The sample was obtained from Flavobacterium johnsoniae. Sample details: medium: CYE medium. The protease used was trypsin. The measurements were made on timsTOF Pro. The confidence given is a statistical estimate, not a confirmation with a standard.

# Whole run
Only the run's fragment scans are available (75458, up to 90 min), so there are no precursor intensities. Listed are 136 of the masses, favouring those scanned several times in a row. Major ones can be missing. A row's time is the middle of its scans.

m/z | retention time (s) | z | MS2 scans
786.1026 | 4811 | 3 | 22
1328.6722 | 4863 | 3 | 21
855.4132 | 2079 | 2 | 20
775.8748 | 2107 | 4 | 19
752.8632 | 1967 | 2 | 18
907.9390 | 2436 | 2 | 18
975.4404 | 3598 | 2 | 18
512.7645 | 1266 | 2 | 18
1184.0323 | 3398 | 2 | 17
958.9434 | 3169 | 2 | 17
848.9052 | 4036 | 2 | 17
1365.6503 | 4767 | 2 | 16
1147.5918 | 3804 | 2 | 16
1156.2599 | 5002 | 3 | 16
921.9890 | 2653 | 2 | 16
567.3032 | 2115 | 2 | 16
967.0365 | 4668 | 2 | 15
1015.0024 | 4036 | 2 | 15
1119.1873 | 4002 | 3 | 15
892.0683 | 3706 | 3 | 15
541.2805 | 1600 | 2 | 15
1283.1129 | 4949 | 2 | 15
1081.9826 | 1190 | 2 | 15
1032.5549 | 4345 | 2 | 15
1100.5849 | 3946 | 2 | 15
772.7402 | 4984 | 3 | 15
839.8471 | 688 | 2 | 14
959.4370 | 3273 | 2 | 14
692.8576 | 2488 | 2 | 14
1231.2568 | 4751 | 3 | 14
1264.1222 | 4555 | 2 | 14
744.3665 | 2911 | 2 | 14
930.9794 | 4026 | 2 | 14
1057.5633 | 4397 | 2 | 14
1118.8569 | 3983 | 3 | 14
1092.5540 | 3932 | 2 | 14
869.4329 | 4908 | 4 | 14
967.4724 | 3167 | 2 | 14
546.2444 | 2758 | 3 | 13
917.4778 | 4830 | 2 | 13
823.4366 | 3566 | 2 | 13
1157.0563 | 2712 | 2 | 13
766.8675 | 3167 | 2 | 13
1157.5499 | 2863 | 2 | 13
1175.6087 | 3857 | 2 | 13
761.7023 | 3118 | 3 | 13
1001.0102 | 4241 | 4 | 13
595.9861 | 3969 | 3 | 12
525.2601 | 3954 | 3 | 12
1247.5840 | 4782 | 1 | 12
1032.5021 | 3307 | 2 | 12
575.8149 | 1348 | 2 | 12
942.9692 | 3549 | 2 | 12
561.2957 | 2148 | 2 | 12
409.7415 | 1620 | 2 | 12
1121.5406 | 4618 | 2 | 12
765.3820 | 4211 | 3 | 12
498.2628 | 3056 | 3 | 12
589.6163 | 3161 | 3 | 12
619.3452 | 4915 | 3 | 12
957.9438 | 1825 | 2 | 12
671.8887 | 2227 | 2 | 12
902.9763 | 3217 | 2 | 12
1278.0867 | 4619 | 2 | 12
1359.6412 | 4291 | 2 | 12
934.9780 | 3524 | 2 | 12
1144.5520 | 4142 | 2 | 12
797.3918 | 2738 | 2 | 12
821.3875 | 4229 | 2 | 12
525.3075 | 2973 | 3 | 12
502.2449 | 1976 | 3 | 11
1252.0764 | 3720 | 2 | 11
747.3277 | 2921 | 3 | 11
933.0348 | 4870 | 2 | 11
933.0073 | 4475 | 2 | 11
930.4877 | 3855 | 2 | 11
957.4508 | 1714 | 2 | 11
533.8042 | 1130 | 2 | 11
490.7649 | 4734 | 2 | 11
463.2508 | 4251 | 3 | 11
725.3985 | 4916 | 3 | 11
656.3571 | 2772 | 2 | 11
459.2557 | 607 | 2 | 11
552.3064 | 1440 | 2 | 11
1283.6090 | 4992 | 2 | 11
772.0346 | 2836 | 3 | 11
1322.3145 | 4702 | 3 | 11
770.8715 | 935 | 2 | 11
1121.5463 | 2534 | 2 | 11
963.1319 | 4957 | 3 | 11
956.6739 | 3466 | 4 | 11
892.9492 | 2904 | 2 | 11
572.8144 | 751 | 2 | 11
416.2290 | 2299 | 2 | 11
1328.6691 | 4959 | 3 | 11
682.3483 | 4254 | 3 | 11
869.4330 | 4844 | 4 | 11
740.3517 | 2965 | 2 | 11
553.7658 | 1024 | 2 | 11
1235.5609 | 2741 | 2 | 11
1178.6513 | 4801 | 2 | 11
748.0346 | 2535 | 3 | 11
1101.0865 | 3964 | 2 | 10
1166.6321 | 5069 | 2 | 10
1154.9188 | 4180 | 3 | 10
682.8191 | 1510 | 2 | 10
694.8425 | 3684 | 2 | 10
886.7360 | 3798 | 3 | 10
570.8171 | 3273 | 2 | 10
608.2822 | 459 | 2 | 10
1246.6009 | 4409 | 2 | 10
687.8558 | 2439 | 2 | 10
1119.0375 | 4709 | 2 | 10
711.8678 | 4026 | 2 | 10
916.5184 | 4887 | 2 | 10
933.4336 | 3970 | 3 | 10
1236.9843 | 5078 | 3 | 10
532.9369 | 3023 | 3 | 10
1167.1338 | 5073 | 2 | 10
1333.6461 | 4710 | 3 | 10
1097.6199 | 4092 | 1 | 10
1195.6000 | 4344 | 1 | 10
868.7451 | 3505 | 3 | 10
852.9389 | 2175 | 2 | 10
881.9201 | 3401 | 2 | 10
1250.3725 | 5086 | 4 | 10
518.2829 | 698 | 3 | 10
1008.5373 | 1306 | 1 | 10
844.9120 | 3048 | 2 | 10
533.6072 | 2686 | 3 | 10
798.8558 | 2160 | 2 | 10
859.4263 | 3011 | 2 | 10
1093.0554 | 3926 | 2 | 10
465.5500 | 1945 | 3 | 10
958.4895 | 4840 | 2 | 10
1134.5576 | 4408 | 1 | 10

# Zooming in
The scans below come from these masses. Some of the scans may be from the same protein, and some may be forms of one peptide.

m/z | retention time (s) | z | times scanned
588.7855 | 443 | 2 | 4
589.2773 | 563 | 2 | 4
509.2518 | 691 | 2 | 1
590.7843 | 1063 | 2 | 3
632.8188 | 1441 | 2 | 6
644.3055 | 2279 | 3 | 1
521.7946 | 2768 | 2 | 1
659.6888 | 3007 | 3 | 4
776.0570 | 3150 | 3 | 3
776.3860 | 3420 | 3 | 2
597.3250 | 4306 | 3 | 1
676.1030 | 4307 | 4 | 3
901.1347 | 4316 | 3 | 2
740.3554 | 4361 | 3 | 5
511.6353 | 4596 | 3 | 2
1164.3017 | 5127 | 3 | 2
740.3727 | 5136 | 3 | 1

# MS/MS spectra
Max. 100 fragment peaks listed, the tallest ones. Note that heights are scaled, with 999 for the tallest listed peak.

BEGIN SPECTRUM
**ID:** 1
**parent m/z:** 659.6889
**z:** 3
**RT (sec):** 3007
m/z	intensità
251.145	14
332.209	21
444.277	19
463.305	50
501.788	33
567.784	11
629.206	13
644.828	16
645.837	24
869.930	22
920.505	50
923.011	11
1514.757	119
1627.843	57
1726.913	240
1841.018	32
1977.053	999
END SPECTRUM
Explained peaks: precursor at 1977.05, y16 at 1726.91, y14 at 1514.76, y15 at 1627.84, b4 at 463.31, y17++ at 920.51, y9++ at 501.79, b3-H2O at 332.21, y8++ at 444.28, y12++ at 644.83, b2 at 251.15
Best hit: HIVLPEGNDDRIITAASR (90%)
Protein: Phosphate acetyltransferase (SAMN05444388_10446, A0A1M5M4L0)

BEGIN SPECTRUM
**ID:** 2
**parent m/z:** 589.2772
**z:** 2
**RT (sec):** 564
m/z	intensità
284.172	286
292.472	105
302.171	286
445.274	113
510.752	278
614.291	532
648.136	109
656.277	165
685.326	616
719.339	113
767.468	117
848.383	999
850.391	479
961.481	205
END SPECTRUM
Explained peaks: y7 at 848.38, y6 at 685.33, y5 at 614.29, y2 at 284.17, a3 at 302.17, y8 at 961.48
Best hit: SEIYAN[Deamidated]NTHK (50%) / SEIYANN[Deamidated]THK (45%)
Protein: Phosphate acetyltransferase (SAMN05444388_10446, A0A1M5M4L0)

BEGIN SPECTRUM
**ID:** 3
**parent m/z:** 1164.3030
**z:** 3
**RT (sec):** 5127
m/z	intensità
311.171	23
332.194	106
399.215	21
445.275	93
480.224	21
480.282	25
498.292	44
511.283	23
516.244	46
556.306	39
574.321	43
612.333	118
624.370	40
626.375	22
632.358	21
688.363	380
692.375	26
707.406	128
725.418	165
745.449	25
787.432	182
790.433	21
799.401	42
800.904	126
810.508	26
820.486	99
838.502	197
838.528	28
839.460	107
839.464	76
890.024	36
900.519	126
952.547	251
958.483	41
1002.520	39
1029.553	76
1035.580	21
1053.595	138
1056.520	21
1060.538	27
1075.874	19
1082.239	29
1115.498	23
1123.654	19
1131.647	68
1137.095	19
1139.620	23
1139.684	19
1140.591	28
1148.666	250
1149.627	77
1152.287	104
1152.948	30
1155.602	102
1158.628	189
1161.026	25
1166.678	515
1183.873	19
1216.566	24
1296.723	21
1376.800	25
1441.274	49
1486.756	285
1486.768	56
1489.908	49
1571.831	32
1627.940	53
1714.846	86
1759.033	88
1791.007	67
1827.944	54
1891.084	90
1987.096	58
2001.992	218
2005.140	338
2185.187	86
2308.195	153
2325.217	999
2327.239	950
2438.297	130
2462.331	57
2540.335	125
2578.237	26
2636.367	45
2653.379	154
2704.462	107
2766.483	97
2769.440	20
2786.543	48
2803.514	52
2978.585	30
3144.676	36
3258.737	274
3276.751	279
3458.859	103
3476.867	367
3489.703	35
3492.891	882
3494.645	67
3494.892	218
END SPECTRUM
Explained peaks: y21 at 2325.22, b11 at 1166.68, y6 at 688.36, b19 at 2005.14, y13 at 1486.76, y30 at 3276.75, y30-H2O at 3258.74, b9 at 952.55, b11-H2O at 1148.67, y18 at 2001.99, b8 at 838.50, precursor-NH3+++ at 1158.63, y7 at 787.43, b7 at 725.42, y24 at 2653.38, y21-NH3 at 2308.20, b10 at 1053.60, y22 at 2438.30, b7-H2O at 707.41, y8 at 900.52, y14++ at 800.90, b6 at 612.33, b25 at 2704.46, y3 at 332.19, b8-H2O at 820.49, y25 at 2766.48, y4 at 445.28, b18 at 1891.08, b17-H2O at 1759.03, y15 at 1714.85, y9 at 1029.55, b23 at 2462.33, y16 at 1827.94, b26 at 2803.51, b14 at 1489.91, y24-NH3 at 2636.37, internal-PLISS at 498.29, y5 at 574.32, internal-PSNVLI at 624.37, y5-H2O at 556.31, y10-NH3 at 1140.59, a8 at 810.51, b13 at 1376.80, b10-H2O at 1035.58
Best hit: TLPSNVLINTIPLISSLNNPTMQEIVNELNAK (80%) / TLPSVNLINTIPLISSLNNPTMQEIVNELNAK (20%)
Protein: Phosphate acetyltransferase (SAMN05444388_10446, A0A1M5M4L0), if the peptide is right

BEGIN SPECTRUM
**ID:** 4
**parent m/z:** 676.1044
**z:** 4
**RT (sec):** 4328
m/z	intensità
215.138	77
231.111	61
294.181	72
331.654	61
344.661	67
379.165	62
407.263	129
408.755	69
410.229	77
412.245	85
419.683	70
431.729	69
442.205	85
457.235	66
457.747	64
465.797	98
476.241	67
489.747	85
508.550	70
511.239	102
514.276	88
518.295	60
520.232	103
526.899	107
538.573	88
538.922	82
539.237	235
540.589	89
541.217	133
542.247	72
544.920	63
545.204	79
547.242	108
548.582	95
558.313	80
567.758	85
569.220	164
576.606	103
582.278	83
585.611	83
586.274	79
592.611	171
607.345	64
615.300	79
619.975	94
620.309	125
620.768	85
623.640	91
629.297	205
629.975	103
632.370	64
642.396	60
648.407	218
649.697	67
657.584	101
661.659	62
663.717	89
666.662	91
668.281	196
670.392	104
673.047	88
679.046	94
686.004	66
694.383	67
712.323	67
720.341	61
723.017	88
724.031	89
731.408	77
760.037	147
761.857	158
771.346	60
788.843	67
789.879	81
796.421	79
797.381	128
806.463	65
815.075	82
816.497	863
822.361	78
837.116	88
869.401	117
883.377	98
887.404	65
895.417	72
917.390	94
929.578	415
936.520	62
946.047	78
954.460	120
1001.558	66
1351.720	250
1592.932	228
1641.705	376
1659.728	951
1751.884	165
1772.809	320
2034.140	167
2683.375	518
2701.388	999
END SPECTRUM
Explained peaks: precursor at 2701.39, b17 at 1659.73, y7 at 816.50, y8 at 929.58, b17-H2O at 1641.71, b18 at 1772.81, y14-H2O at 1592.93, y5 at 648.41, b19+++ at 629.30, b7 at 668.28, y19 at 2034.14, b6 at 569.22, a6 at 541.22, y3 at 407.26, internal-PALQFI at 670.39, b16+++ at 520.23, b10 at 883.38, b22+++ at 723.02, y7++ at 408.76, y18+++ at 649.70, y11-NH3++ at 632.37, b20+++ at 661.66, y17-H2O++ at 936.52, y4-NH3 at 518.30, b16-NH3++ at 771.35
Best hit: GHADGMVSGAAHTTQHTILPALQFIK (90%)
Protein: Phosphate acetyltransferase (SAMN05444388_10446, A0A1M5M4L0)

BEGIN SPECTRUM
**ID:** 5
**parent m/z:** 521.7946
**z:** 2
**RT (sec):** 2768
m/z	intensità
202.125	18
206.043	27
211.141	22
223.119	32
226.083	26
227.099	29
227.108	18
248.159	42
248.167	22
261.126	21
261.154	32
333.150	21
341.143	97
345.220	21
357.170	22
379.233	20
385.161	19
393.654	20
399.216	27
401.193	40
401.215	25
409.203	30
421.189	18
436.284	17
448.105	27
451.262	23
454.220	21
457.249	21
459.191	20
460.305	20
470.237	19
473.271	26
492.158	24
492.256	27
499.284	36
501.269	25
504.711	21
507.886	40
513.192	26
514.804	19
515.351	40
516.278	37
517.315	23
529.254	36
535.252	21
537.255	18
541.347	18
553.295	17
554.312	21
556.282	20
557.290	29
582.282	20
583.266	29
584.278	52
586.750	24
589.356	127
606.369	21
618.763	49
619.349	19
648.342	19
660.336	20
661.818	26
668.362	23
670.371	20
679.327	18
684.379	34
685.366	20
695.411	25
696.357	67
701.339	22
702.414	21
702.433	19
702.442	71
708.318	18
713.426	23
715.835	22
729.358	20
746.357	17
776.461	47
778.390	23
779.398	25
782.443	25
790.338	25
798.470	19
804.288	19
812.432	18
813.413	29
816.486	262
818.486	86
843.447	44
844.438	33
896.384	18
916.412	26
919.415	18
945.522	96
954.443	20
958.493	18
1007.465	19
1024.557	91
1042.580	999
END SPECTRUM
Explained peaks: precursor at 1042.58, y7 at 816.49, y5 at 589.36, b3 at 341.14, y8 at 945.52, y6 at 702.44, b6 at 696.36, y2 at 248.16, b2 at 227.10, b5 at 583.27, y8++ at 473.27, a6 at 668.36, b7-NH3 at 778.39, y4 at 460.31, y7-H2O at 798.47, b6-NH3 at 679.33
Best hit: PENIELVTK (99%)
Protein: Phosphate acetyltransferase (SAMN05444388_10446, A0A1M5M4L0)

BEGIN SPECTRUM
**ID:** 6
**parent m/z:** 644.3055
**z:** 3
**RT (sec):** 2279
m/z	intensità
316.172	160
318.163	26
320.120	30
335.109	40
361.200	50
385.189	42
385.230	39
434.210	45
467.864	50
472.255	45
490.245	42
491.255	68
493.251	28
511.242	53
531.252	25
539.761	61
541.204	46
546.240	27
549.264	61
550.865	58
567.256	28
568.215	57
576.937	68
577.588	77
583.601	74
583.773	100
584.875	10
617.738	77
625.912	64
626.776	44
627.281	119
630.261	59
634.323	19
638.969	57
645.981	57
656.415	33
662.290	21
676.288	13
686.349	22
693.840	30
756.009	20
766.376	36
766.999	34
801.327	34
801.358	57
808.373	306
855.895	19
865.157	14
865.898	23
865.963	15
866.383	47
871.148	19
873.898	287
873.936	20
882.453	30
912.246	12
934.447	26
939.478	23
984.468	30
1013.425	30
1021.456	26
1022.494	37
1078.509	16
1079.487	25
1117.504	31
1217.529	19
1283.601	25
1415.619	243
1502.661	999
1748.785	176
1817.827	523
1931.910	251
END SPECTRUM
Explained peaks: y15 at 1502.66, y18 at 1817.83, y16++ at 808.37, y17++ at 873.90, y14 at 1415.62, b3 at 316.17, y11++ at 539.76, y10++ at 511.24, y13++ at 626.78, y4 at 490.25, b7 at 766.38, y9 at 934.45, y6 at 662.29, y11 at 1078.51
Best hit: IAMLSYSSGSSGKGDEVDK (99%)
Protein: Phosphate acetyltransferase (SAMN05444388_10446, A0A1M5M4L0)

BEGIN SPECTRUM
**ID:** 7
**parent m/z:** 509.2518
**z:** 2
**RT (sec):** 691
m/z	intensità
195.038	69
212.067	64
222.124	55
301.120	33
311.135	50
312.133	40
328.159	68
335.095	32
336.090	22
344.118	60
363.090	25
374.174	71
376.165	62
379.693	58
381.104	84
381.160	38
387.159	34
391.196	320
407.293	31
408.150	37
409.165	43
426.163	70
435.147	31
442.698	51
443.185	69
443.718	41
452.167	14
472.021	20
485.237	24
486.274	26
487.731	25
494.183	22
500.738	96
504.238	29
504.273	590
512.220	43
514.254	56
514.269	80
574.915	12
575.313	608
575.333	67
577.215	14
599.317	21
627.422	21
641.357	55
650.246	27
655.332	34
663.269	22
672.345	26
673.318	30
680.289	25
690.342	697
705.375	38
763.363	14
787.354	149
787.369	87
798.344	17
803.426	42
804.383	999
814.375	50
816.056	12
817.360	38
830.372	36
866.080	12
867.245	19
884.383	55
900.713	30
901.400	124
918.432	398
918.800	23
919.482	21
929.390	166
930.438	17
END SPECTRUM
Explained peaks: y7 at 804.38, y6 at 690.34, y5 at 575.31, y4 at 504.27, y8 at 918.43, y3 at 391.20, y7-NH3 at 787.35, y8-NH3 at 901.40, precursor-NH3++ at 500.74, y3-NH3 at 374.17, b4-NH3 at 426.16, b4 at 443.19, b3 at 328.16, internal-NND at 344.12, b3-NH3 at 311.14, y6-NH3 at 673.32, y4-H2O at 486.27
Best hit: VNNDALSER (99%)
Protein: Phosphate acetyltransferase (SAMN05444388_10446, A0A1M5M4L0)

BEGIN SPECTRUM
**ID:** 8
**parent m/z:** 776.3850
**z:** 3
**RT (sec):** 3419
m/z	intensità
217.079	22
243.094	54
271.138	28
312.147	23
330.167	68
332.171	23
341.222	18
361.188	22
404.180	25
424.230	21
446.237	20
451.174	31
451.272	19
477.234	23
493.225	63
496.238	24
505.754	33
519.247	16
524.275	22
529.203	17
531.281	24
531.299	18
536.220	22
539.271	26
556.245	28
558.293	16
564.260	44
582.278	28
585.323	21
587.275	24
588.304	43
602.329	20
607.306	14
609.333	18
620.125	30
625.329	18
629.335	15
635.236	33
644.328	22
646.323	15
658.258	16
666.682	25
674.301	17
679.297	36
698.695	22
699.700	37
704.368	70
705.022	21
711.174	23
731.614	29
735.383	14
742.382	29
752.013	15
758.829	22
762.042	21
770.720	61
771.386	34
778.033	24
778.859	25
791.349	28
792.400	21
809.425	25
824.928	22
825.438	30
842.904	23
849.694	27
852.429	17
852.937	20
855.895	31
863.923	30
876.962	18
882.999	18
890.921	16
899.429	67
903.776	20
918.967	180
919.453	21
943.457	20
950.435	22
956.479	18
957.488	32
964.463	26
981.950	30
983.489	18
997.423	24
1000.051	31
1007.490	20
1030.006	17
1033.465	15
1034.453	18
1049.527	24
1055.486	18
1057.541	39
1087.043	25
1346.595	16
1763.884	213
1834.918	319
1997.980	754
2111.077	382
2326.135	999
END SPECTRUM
Explained peaks: y17 at 1997.98, y18 at 2111.08, y16 at 1834.92, y15 at 1763.88, b3 at 330.17, b4 at 493.23, precursor-NH3+++ at 770.72, b5 at 564.26, b6 at 679.30, y7 at 825.44, internal-EIYA at 477.23, b15-H2O++ at 842.90, y6-NH3++ at 361.19, y4 at 524.28, y14++ at 824.93, b2 at 217.08, y5 at 625.33, y5-H2O at 607.31
Best hit: SEIYAN[Deamidated]NTHKIETSITTFEK (80%)
Protein: Phosphate acetyltransferase (SAMN05444388_10446, A0A1M5M4L0), if the peptide is right

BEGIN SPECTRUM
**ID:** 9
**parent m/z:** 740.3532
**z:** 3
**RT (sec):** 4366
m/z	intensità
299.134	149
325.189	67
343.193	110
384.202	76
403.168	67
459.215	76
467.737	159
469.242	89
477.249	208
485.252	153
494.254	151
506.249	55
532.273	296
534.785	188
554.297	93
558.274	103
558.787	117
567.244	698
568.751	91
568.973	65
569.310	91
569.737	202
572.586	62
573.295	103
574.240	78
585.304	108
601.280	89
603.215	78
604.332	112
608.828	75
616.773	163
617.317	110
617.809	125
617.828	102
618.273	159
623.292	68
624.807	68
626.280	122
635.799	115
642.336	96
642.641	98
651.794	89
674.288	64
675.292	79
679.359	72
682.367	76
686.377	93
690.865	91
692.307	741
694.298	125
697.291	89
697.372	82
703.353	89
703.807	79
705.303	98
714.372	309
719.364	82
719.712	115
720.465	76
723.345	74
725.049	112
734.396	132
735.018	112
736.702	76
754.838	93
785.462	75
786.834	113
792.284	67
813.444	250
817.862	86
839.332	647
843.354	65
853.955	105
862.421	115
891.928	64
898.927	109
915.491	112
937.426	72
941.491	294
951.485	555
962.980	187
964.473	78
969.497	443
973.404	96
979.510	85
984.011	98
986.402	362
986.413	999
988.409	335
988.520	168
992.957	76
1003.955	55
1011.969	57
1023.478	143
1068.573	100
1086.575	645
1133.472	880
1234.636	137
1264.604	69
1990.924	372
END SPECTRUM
Explained peaks: y8 at 1133.47, y5 at 692.31, y8++ at 567.24, y6 at 839.33, b11 at 1086.58, b10-H2O at 969.50, y7 at 986.40, b7 at 714.37, y4 at 532.27, b8 at 813.44, b11-H2O++ at 534.79, y9++ at 616.77, b10-H2O++ at 485.25, b10++ at 494.25, internal-PNS at 299.13, b12++ at 617.32, b11-H2O at 1068.57, a7 at 686.38, b13++ at 690.87, y11++ at 703.81, y5-H2O at 674.29, b16-H2O++ at 891.93
Best hit: TKPNSSVVSSVFFM[Oxidation]C[Carbamidomethyl]LEDR (90%)
Protein: Phosphate acetyltransferase (SAMN05444388_10446, A0A1M5M4L0)

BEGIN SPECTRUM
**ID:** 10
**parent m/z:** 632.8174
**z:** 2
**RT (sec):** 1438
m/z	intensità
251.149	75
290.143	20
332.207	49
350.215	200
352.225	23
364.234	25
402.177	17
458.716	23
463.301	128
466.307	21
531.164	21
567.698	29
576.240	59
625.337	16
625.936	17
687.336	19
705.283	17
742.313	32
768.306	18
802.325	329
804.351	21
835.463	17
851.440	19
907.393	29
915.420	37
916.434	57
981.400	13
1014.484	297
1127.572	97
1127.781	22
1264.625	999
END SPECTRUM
Relative to scan 1, the neutral mass is about 712.42 Da lighter. The peaks in common include scan 1's b2 and b4. Shifted by that mass: that scan's y14 to 802.33 (y7 here), y15 to 915.42 (y8 here), y16 to 1014.48 (y9 here).
Explained peaks: precursor at 1264.63, y7 at 802.33, y9 at 1014.48, b3 at 350.22, b4 at 463.30, y10 at 1127.57, b2 at 251.15, y5 at 576.24, b3-H2O at 332.21, y8 at 915.42, y2 at 290.14, y6 at 705.28
Best hit: HIVLPEGNDDR (99%)
Protein: Phosphate acetyltransferase (SAMN05444388_10446, A0A1M5M4L0)

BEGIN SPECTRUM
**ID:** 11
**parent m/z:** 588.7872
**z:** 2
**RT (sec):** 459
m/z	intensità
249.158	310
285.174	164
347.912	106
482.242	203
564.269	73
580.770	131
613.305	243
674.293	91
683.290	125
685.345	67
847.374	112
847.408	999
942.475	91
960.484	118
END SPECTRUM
Explained peaks: y7 at 847.41, y5 at 613.31, y4-NH3 at 482.24, y8 at 960.48, y8-H2O at 942.48, b5 at 564.27
Best hit: SEIYANNTHK (90%)
Protein: Phosphate acetyltransferase (SAMN05444388_10446, A0A1M5M4L0)

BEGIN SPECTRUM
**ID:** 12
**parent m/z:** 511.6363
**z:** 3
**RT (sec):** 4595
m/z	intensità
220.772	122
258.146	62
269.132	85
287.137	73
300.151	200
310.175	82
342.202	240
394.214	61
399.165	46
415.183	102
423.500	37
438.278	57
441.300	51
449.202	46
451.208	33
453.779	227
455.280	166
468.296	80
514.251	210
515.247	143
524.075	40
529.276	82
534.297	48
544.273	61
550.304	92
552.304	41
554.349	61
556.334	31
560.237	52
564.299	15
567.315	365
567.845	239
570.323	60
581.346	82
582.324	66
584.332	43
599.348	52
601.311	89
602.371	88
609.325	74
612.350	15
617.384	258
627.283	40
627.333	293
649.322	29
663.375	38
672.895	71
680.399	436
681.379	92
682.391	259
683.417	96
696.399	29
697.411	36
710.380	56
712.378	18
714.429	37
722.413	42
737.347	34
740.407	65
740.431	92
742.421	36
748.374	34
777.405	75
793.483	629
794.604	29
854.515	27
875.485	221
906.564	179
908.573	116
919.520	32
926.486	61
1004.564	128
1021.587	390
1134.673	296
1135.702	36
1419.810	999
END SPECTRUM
Explained peaks: y12 at 1419.81, y6 at 793.48, y5 at 680.40, y8 at 1021.59, y4 at 567.32, y9 at 1134.67, b6 at 627.33, y10++ at 617.38, internal-EVL at 342.20, y9++ at 567.85, y7++ at 453.78, b3 at 300.15, y7 at 906.56, y8-NH3 at 1004.56, y2 at 310.18, b6-H2O at 609.33, y11-H2O++ at 672.90, b7 at 740.41, internal-EK at 258.15, y3 at 438.28, b7-H2O at 722.41, y5-NH3 at 663.38
Best hit: IGEVLDLIIEKYK (99%)
Protein: Phosphate acetyltransferase (SAMN05444388_10446, A0A1M5M4L0)

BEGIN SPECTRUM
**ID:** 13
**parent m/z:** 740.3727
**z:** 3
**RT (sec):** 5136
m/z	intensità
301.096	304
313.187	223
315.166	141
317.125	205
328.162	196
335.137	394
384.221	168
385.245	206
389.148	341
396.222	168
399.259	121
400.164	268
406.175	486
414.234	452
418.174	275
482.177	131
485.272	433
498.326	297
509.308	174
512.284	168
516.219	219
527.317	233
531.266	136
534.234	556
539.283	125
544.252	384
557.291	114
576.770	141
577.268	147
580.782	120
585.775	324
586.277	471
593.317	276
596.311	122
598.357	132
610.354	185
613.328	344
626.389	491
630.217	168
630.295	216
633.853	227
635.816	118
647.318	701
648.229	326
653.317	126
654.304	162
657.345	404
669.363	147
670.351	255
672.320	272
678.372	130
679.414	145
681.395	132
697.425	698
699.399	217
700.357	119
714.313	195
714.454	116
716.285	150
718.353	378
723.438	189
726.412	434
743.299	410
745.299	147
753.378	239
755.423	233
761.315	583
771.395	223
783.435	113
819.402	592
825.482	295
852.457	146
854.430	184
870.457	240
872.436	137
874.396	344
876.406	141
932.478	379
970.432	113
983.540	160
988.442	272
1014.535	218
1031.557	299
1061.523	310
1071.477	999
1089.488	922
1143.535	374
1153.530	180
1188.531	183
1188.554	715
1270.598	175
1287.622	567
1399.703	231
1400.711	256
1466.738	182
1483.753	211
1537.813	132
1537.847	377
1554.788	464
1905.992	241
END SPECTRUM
Explained peaks: b10-H2O at 1071.48, b10 at 1089.49, b11 at 1188.55, y6 at 647.32, y8 at 819.40, b7 at 761.32, b12 at 1287.62, y5 at 534.23, y4 at 406.18, b15-H2O at 1554.79, internal-NTVV at 414.23, b7-H2O at 743.30, y3 at 335.14, y9 at 932.48, y7 at 718.35, b8 at 874.40, y4-NH3 at 389.15, b6 at 648.23, b3-H2O at 301.10, y10 at 1031.56, b4 at 418.17, b9 at 988.44, b4-H2O at 400.16, b13 at 1400.71, internal-AIQ at 313.19, y10-NH3 at 1014.54, y6-NH3 at 630.30, b14-H2O at 1483.75, internal-VITA at 385.25, y3-H2O at 317.13, internal-QAQ at 328.16, b12-NH3 at 1270.60, internal-AIQA at 384.22, b6-H2O at 630.22, internal-NTV at 315.17, internal-ITAI at 399.26, b9-H2O at 970.43
Best hit: GC[Carbamidomethyl]TVDDIINTVVITAIQAQGM (99%)
Protein: Phosphate acetyltransferase (SAMN05444388_10446, A0A1M5M4L0)

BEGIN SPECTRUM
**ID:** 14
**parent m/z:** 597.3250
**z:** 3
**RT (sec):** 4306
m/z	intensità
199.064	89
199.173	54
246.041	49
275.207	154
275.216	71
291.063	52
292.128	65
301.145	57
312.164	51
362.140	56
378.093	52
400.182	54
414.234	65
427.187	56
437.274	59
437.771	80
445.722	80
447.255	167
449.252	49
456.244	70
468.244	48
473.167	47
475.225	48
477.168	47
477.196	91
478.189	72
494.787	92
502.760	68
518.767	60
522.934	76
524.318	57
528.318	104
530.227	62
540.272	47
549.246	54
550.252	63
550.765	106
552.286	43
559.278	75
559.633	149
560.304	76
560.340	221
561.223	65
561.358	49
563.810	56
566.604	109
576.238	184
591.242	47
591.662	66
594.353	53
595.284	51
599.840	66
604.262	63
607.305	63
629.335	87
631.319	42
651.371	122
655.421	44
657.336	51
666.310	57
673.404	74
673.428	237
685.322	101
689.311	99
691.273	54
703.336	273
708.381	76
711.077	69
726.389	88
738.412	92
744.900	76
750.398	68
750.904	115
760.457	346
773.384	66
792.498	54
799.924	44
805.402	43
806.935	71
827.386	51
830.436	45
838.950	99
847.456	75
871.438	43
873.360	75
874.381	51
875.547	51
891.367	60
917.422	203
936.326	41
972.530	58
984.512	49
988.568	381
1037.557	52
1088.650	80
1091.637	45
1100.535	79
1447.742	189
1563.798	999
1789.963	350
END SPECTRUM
Explained peaks: y14 at 1563.80, y9 at 988.57, precursor at 1789.96, y7 at 760.46, b6 at 703.34, y6 at 673.43, y5 at 560.34, b8 at 917.42, y4 at 447.26, y2 at 275.21, y15+++ at 559.63, y12++ at 651.37, b6-H2O at 685.32, y15++ at 838.95, y9++ at 494.79, y14-H2O++ at 773.38, internal-IGDK at 414.23, b5 at 604.26, y8++ at 437.27, internal-M[Oxidation]DV at 362.14, internal-DM[Oxidation]DV at 477.17, y15-NH3++ at 830.44, y6-H2O at 655.42
Best hit: LLDM[Oxidation]DVVDISIIGDKK (99%)
Protein: Phosphate acetyltransferase (SAMN05444388_10446, A0A1M5M4L0)

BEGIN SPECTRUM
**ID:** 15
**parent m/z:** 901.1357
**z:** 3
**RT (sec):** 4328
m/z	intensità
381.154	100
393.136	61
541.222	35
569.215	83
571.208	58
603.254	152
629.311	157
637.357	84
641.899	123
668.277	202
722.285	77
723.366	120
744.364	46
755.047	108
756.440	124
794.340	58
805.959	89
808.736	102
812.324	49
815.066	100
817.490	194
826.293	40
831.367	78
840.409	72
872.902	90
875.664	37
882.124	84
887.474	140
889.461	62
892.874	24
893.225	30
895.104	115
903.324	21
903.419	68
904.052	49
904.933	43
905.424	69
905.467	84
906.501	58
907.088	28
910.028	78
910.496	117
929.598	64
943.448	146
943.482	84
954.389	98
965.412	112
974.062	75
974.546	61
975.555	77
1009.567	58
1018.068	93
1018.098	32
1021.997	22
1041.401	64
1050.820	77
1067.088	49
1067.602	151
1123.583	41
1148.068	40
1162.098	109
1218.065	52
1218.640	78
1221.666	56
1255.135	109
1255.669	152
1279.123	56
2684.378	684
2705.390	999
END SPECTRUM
The same neutral mass as scan 4, at another charge and at about the same time. Recurring here: that scan's b6, b7 and y8.
Explained peaks: b7 at 668.28, b19++ at 943.45, b4 at 381.15, y14++ at 805.96, y25+++ at 882.12, b6 at 569.22, y16++ at 910.03, y23++ at 1218.64, y18++ at 974.06, y8 at 929.60, b9-H2O at 794.34, b9 at 812.32, y20++ at 1067.09, b23++ at 1148.07, a6 at 541.22
Best hit: GHADGMVSGAAHTTQHTILPALQFIK (90%)
Protein: Phosphate acetyltransferase (SAMN05444388_10446, A0A1M5M4L0)

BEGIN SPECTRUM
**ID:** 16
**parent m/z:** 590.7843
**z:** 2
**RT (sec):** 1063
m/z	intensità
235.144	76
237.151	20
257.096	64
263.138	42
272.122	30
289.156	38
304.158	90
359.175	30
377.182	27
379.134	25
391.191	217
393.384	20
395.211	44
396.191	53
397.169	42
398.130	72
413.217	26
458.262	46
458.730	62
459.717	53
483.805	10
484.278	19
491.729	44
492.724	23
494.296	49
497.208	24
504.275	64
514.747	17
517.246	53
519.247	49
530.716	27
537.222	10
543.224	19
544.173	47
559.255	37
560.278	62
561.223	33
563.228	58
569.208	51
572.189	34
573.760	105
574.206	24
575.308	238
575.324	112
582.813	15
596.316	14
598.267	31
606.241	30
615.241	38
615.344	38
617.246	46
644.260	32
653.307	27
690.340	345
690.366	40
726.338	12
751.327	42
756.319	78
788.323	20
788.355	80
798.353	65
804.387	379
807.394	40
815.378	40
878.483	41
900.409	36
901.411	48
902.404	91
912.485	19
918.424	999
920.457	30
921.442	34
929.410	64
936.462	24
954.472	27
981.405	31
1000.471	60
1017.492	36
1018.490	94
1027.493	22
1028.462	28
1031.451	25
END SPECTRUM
Relative to scan 7, this peptide measures about 163.07 Da heavier. Shared peaks include that scan's y3, y4, y5, y6, y7 and y8. Moved by the same mass: that scan's b4 to 606.24 (b5 here).
Explained peaks: y8 at 918.42, y7 at 804.39, y6 at 690.34, y5 at 575.31, y3 at 391.19, y2 at 304.16, a2 at 235.14, y4 at 504.28, y9-NH3 at 1000.47, y8++ at 459.72, y8-NH3 at 901.41, b2 at 263.14, y8-H2O at 900.41, y9 at 1017.49, b3-H2O at 359.18, b5 at 606.24, b3 at 377.18
Best hit: YVNNDALSER (99%)
Protein: Phosphate acetyltransferase (SAMN05444388_10446, A0A1M5M4L0)

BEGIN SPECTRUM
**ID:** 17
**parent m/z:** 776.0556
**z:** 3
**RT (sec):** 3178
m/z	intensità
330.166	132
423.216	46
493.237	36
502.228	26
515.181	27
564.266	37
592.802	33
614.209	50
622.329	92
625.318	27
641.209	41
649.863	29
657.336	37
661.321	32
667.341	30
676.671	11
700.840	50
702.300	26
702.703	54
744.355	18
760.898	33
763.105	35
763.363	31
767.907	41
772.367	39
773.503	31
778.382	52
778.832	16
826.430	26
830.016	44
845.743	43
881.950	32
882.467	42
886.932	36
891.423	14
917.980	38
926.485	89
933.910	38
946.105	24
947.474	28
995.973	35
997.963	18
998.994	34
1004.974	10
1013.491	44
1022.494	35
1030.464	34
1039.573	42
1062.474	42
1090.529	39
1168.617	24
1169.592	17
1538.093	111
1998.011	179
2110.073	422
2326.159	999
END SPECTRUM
Explained peaks: precursor at 2326.16, y18 at 2110.07, b3 at 330.17, y8 at 926.49, b12++ at 700.84, y3 at 423.22, y13++ at 767.91, b19++ at 1090.53, b5 at 564.27, b4 at 493.24, y17++ at 998.99, b9 at 1030.46, y15++ at 881.95, y5 at 625.32, y10 at 1168.62
Best hit: SEIYANNTHKIETSITTFEK (98%)
Protein: Phosphate acetyltransferase (SAMN05444388_10446, A0A1M5M4L0)

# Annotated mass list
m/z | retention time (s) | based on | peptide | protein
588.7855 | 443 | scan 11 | SEIYANNTHK | Phosphate acetyltransferase (A0A1M5M4L0)
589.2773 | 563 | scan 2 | SEIYAN[Deamidated]NTHK (site uncertain) | Phosphate acetyltransferase (A0A1M5M4L0)
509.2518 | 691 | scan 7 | VNNDALSER | Phosphate acetyltransferase (A0A1M5M4L0)
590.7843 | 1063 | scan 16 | YVNNDALSER | Phosphate acetyltransferase (A0A1M5M4L0)
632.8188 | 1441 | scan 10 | HIVLPEGNDDR | Phosphate acetyltransferase (A0A1M5M4L0)
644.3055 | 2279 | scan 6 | IAMLSYSSGSSGKGDEVDK | Phosphate acetyltransferase (A0A1M5M4L0)
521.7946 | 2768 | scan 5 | PENIELVTK | Phosphate acetyltransferase (A0A1M5M4L0)
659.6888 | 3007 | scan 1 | HIVLPEGNDDRIITAASR | Phosphate acetyltransferase (A0A1M5M4L0)
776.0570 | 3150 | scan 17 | SEIYANNTHKIETSITTFEK | Phosphate acetyltransferase (A0A1M5M4L0)
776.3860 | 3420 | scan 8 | SEIYAN[Deamidated]NTHKIETSITTFEK (uncertain) | Phosphate acetyltransferase (A0A1M5M4L0), if the peptide is right
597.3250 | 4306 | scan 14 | LLDM[Oxidation]DVVDISIIGDKK | Phosphate acetyltransferase (A0A1M5M4L0)
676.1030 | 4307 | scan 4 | GHADGMVSGAAHTTQHTILPALQFIK | Phosphate acetyltransferase (A0A1M5M4L0)
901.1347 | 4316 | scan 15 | GHADGMVSGAAHTTQHTILPALQFIK | Phosphate acetyltransferase (A0A1M5M4L0)
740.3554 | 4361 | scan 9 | TKPNSSVVSSVFFM[Oxidation]C[Carbamidomethyl]LEDR | Phosphate acetyltransferase (A0A1M5M4L0)
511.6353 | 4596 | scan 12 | IGEVLDLIIEKYK | Phosphate acetyltransferase (A0A1M5M4L0)
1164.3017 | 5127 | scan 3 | TLPSNVLINTIPLISSLNNPTMQEIVNELNAK (uncertain) | Phosphate acetyltransferase (A0A1M5M4L0), if the peptide is right
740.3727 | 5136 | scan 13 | GC[Carbamidomethyl]TVDDIINTVVITAIQAQGM | Phosphate acetyltransferase (A0A1M5M4L0)

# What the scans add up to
- Scans 1, 2, 4, 5, 6, 7, 9, 10, 11, 12, 13, 14, 15, 16 and 17: 13 peptides of Phosphate acetyltransferase (SAMN05444388_10446, A0A1M5M4L0). These scans cover residues 86-98, 179-187, 330-359, 387-420, 488-532, 570-588 and 677-697 of its 697 residues. Scans 3 and 8 may belong here too.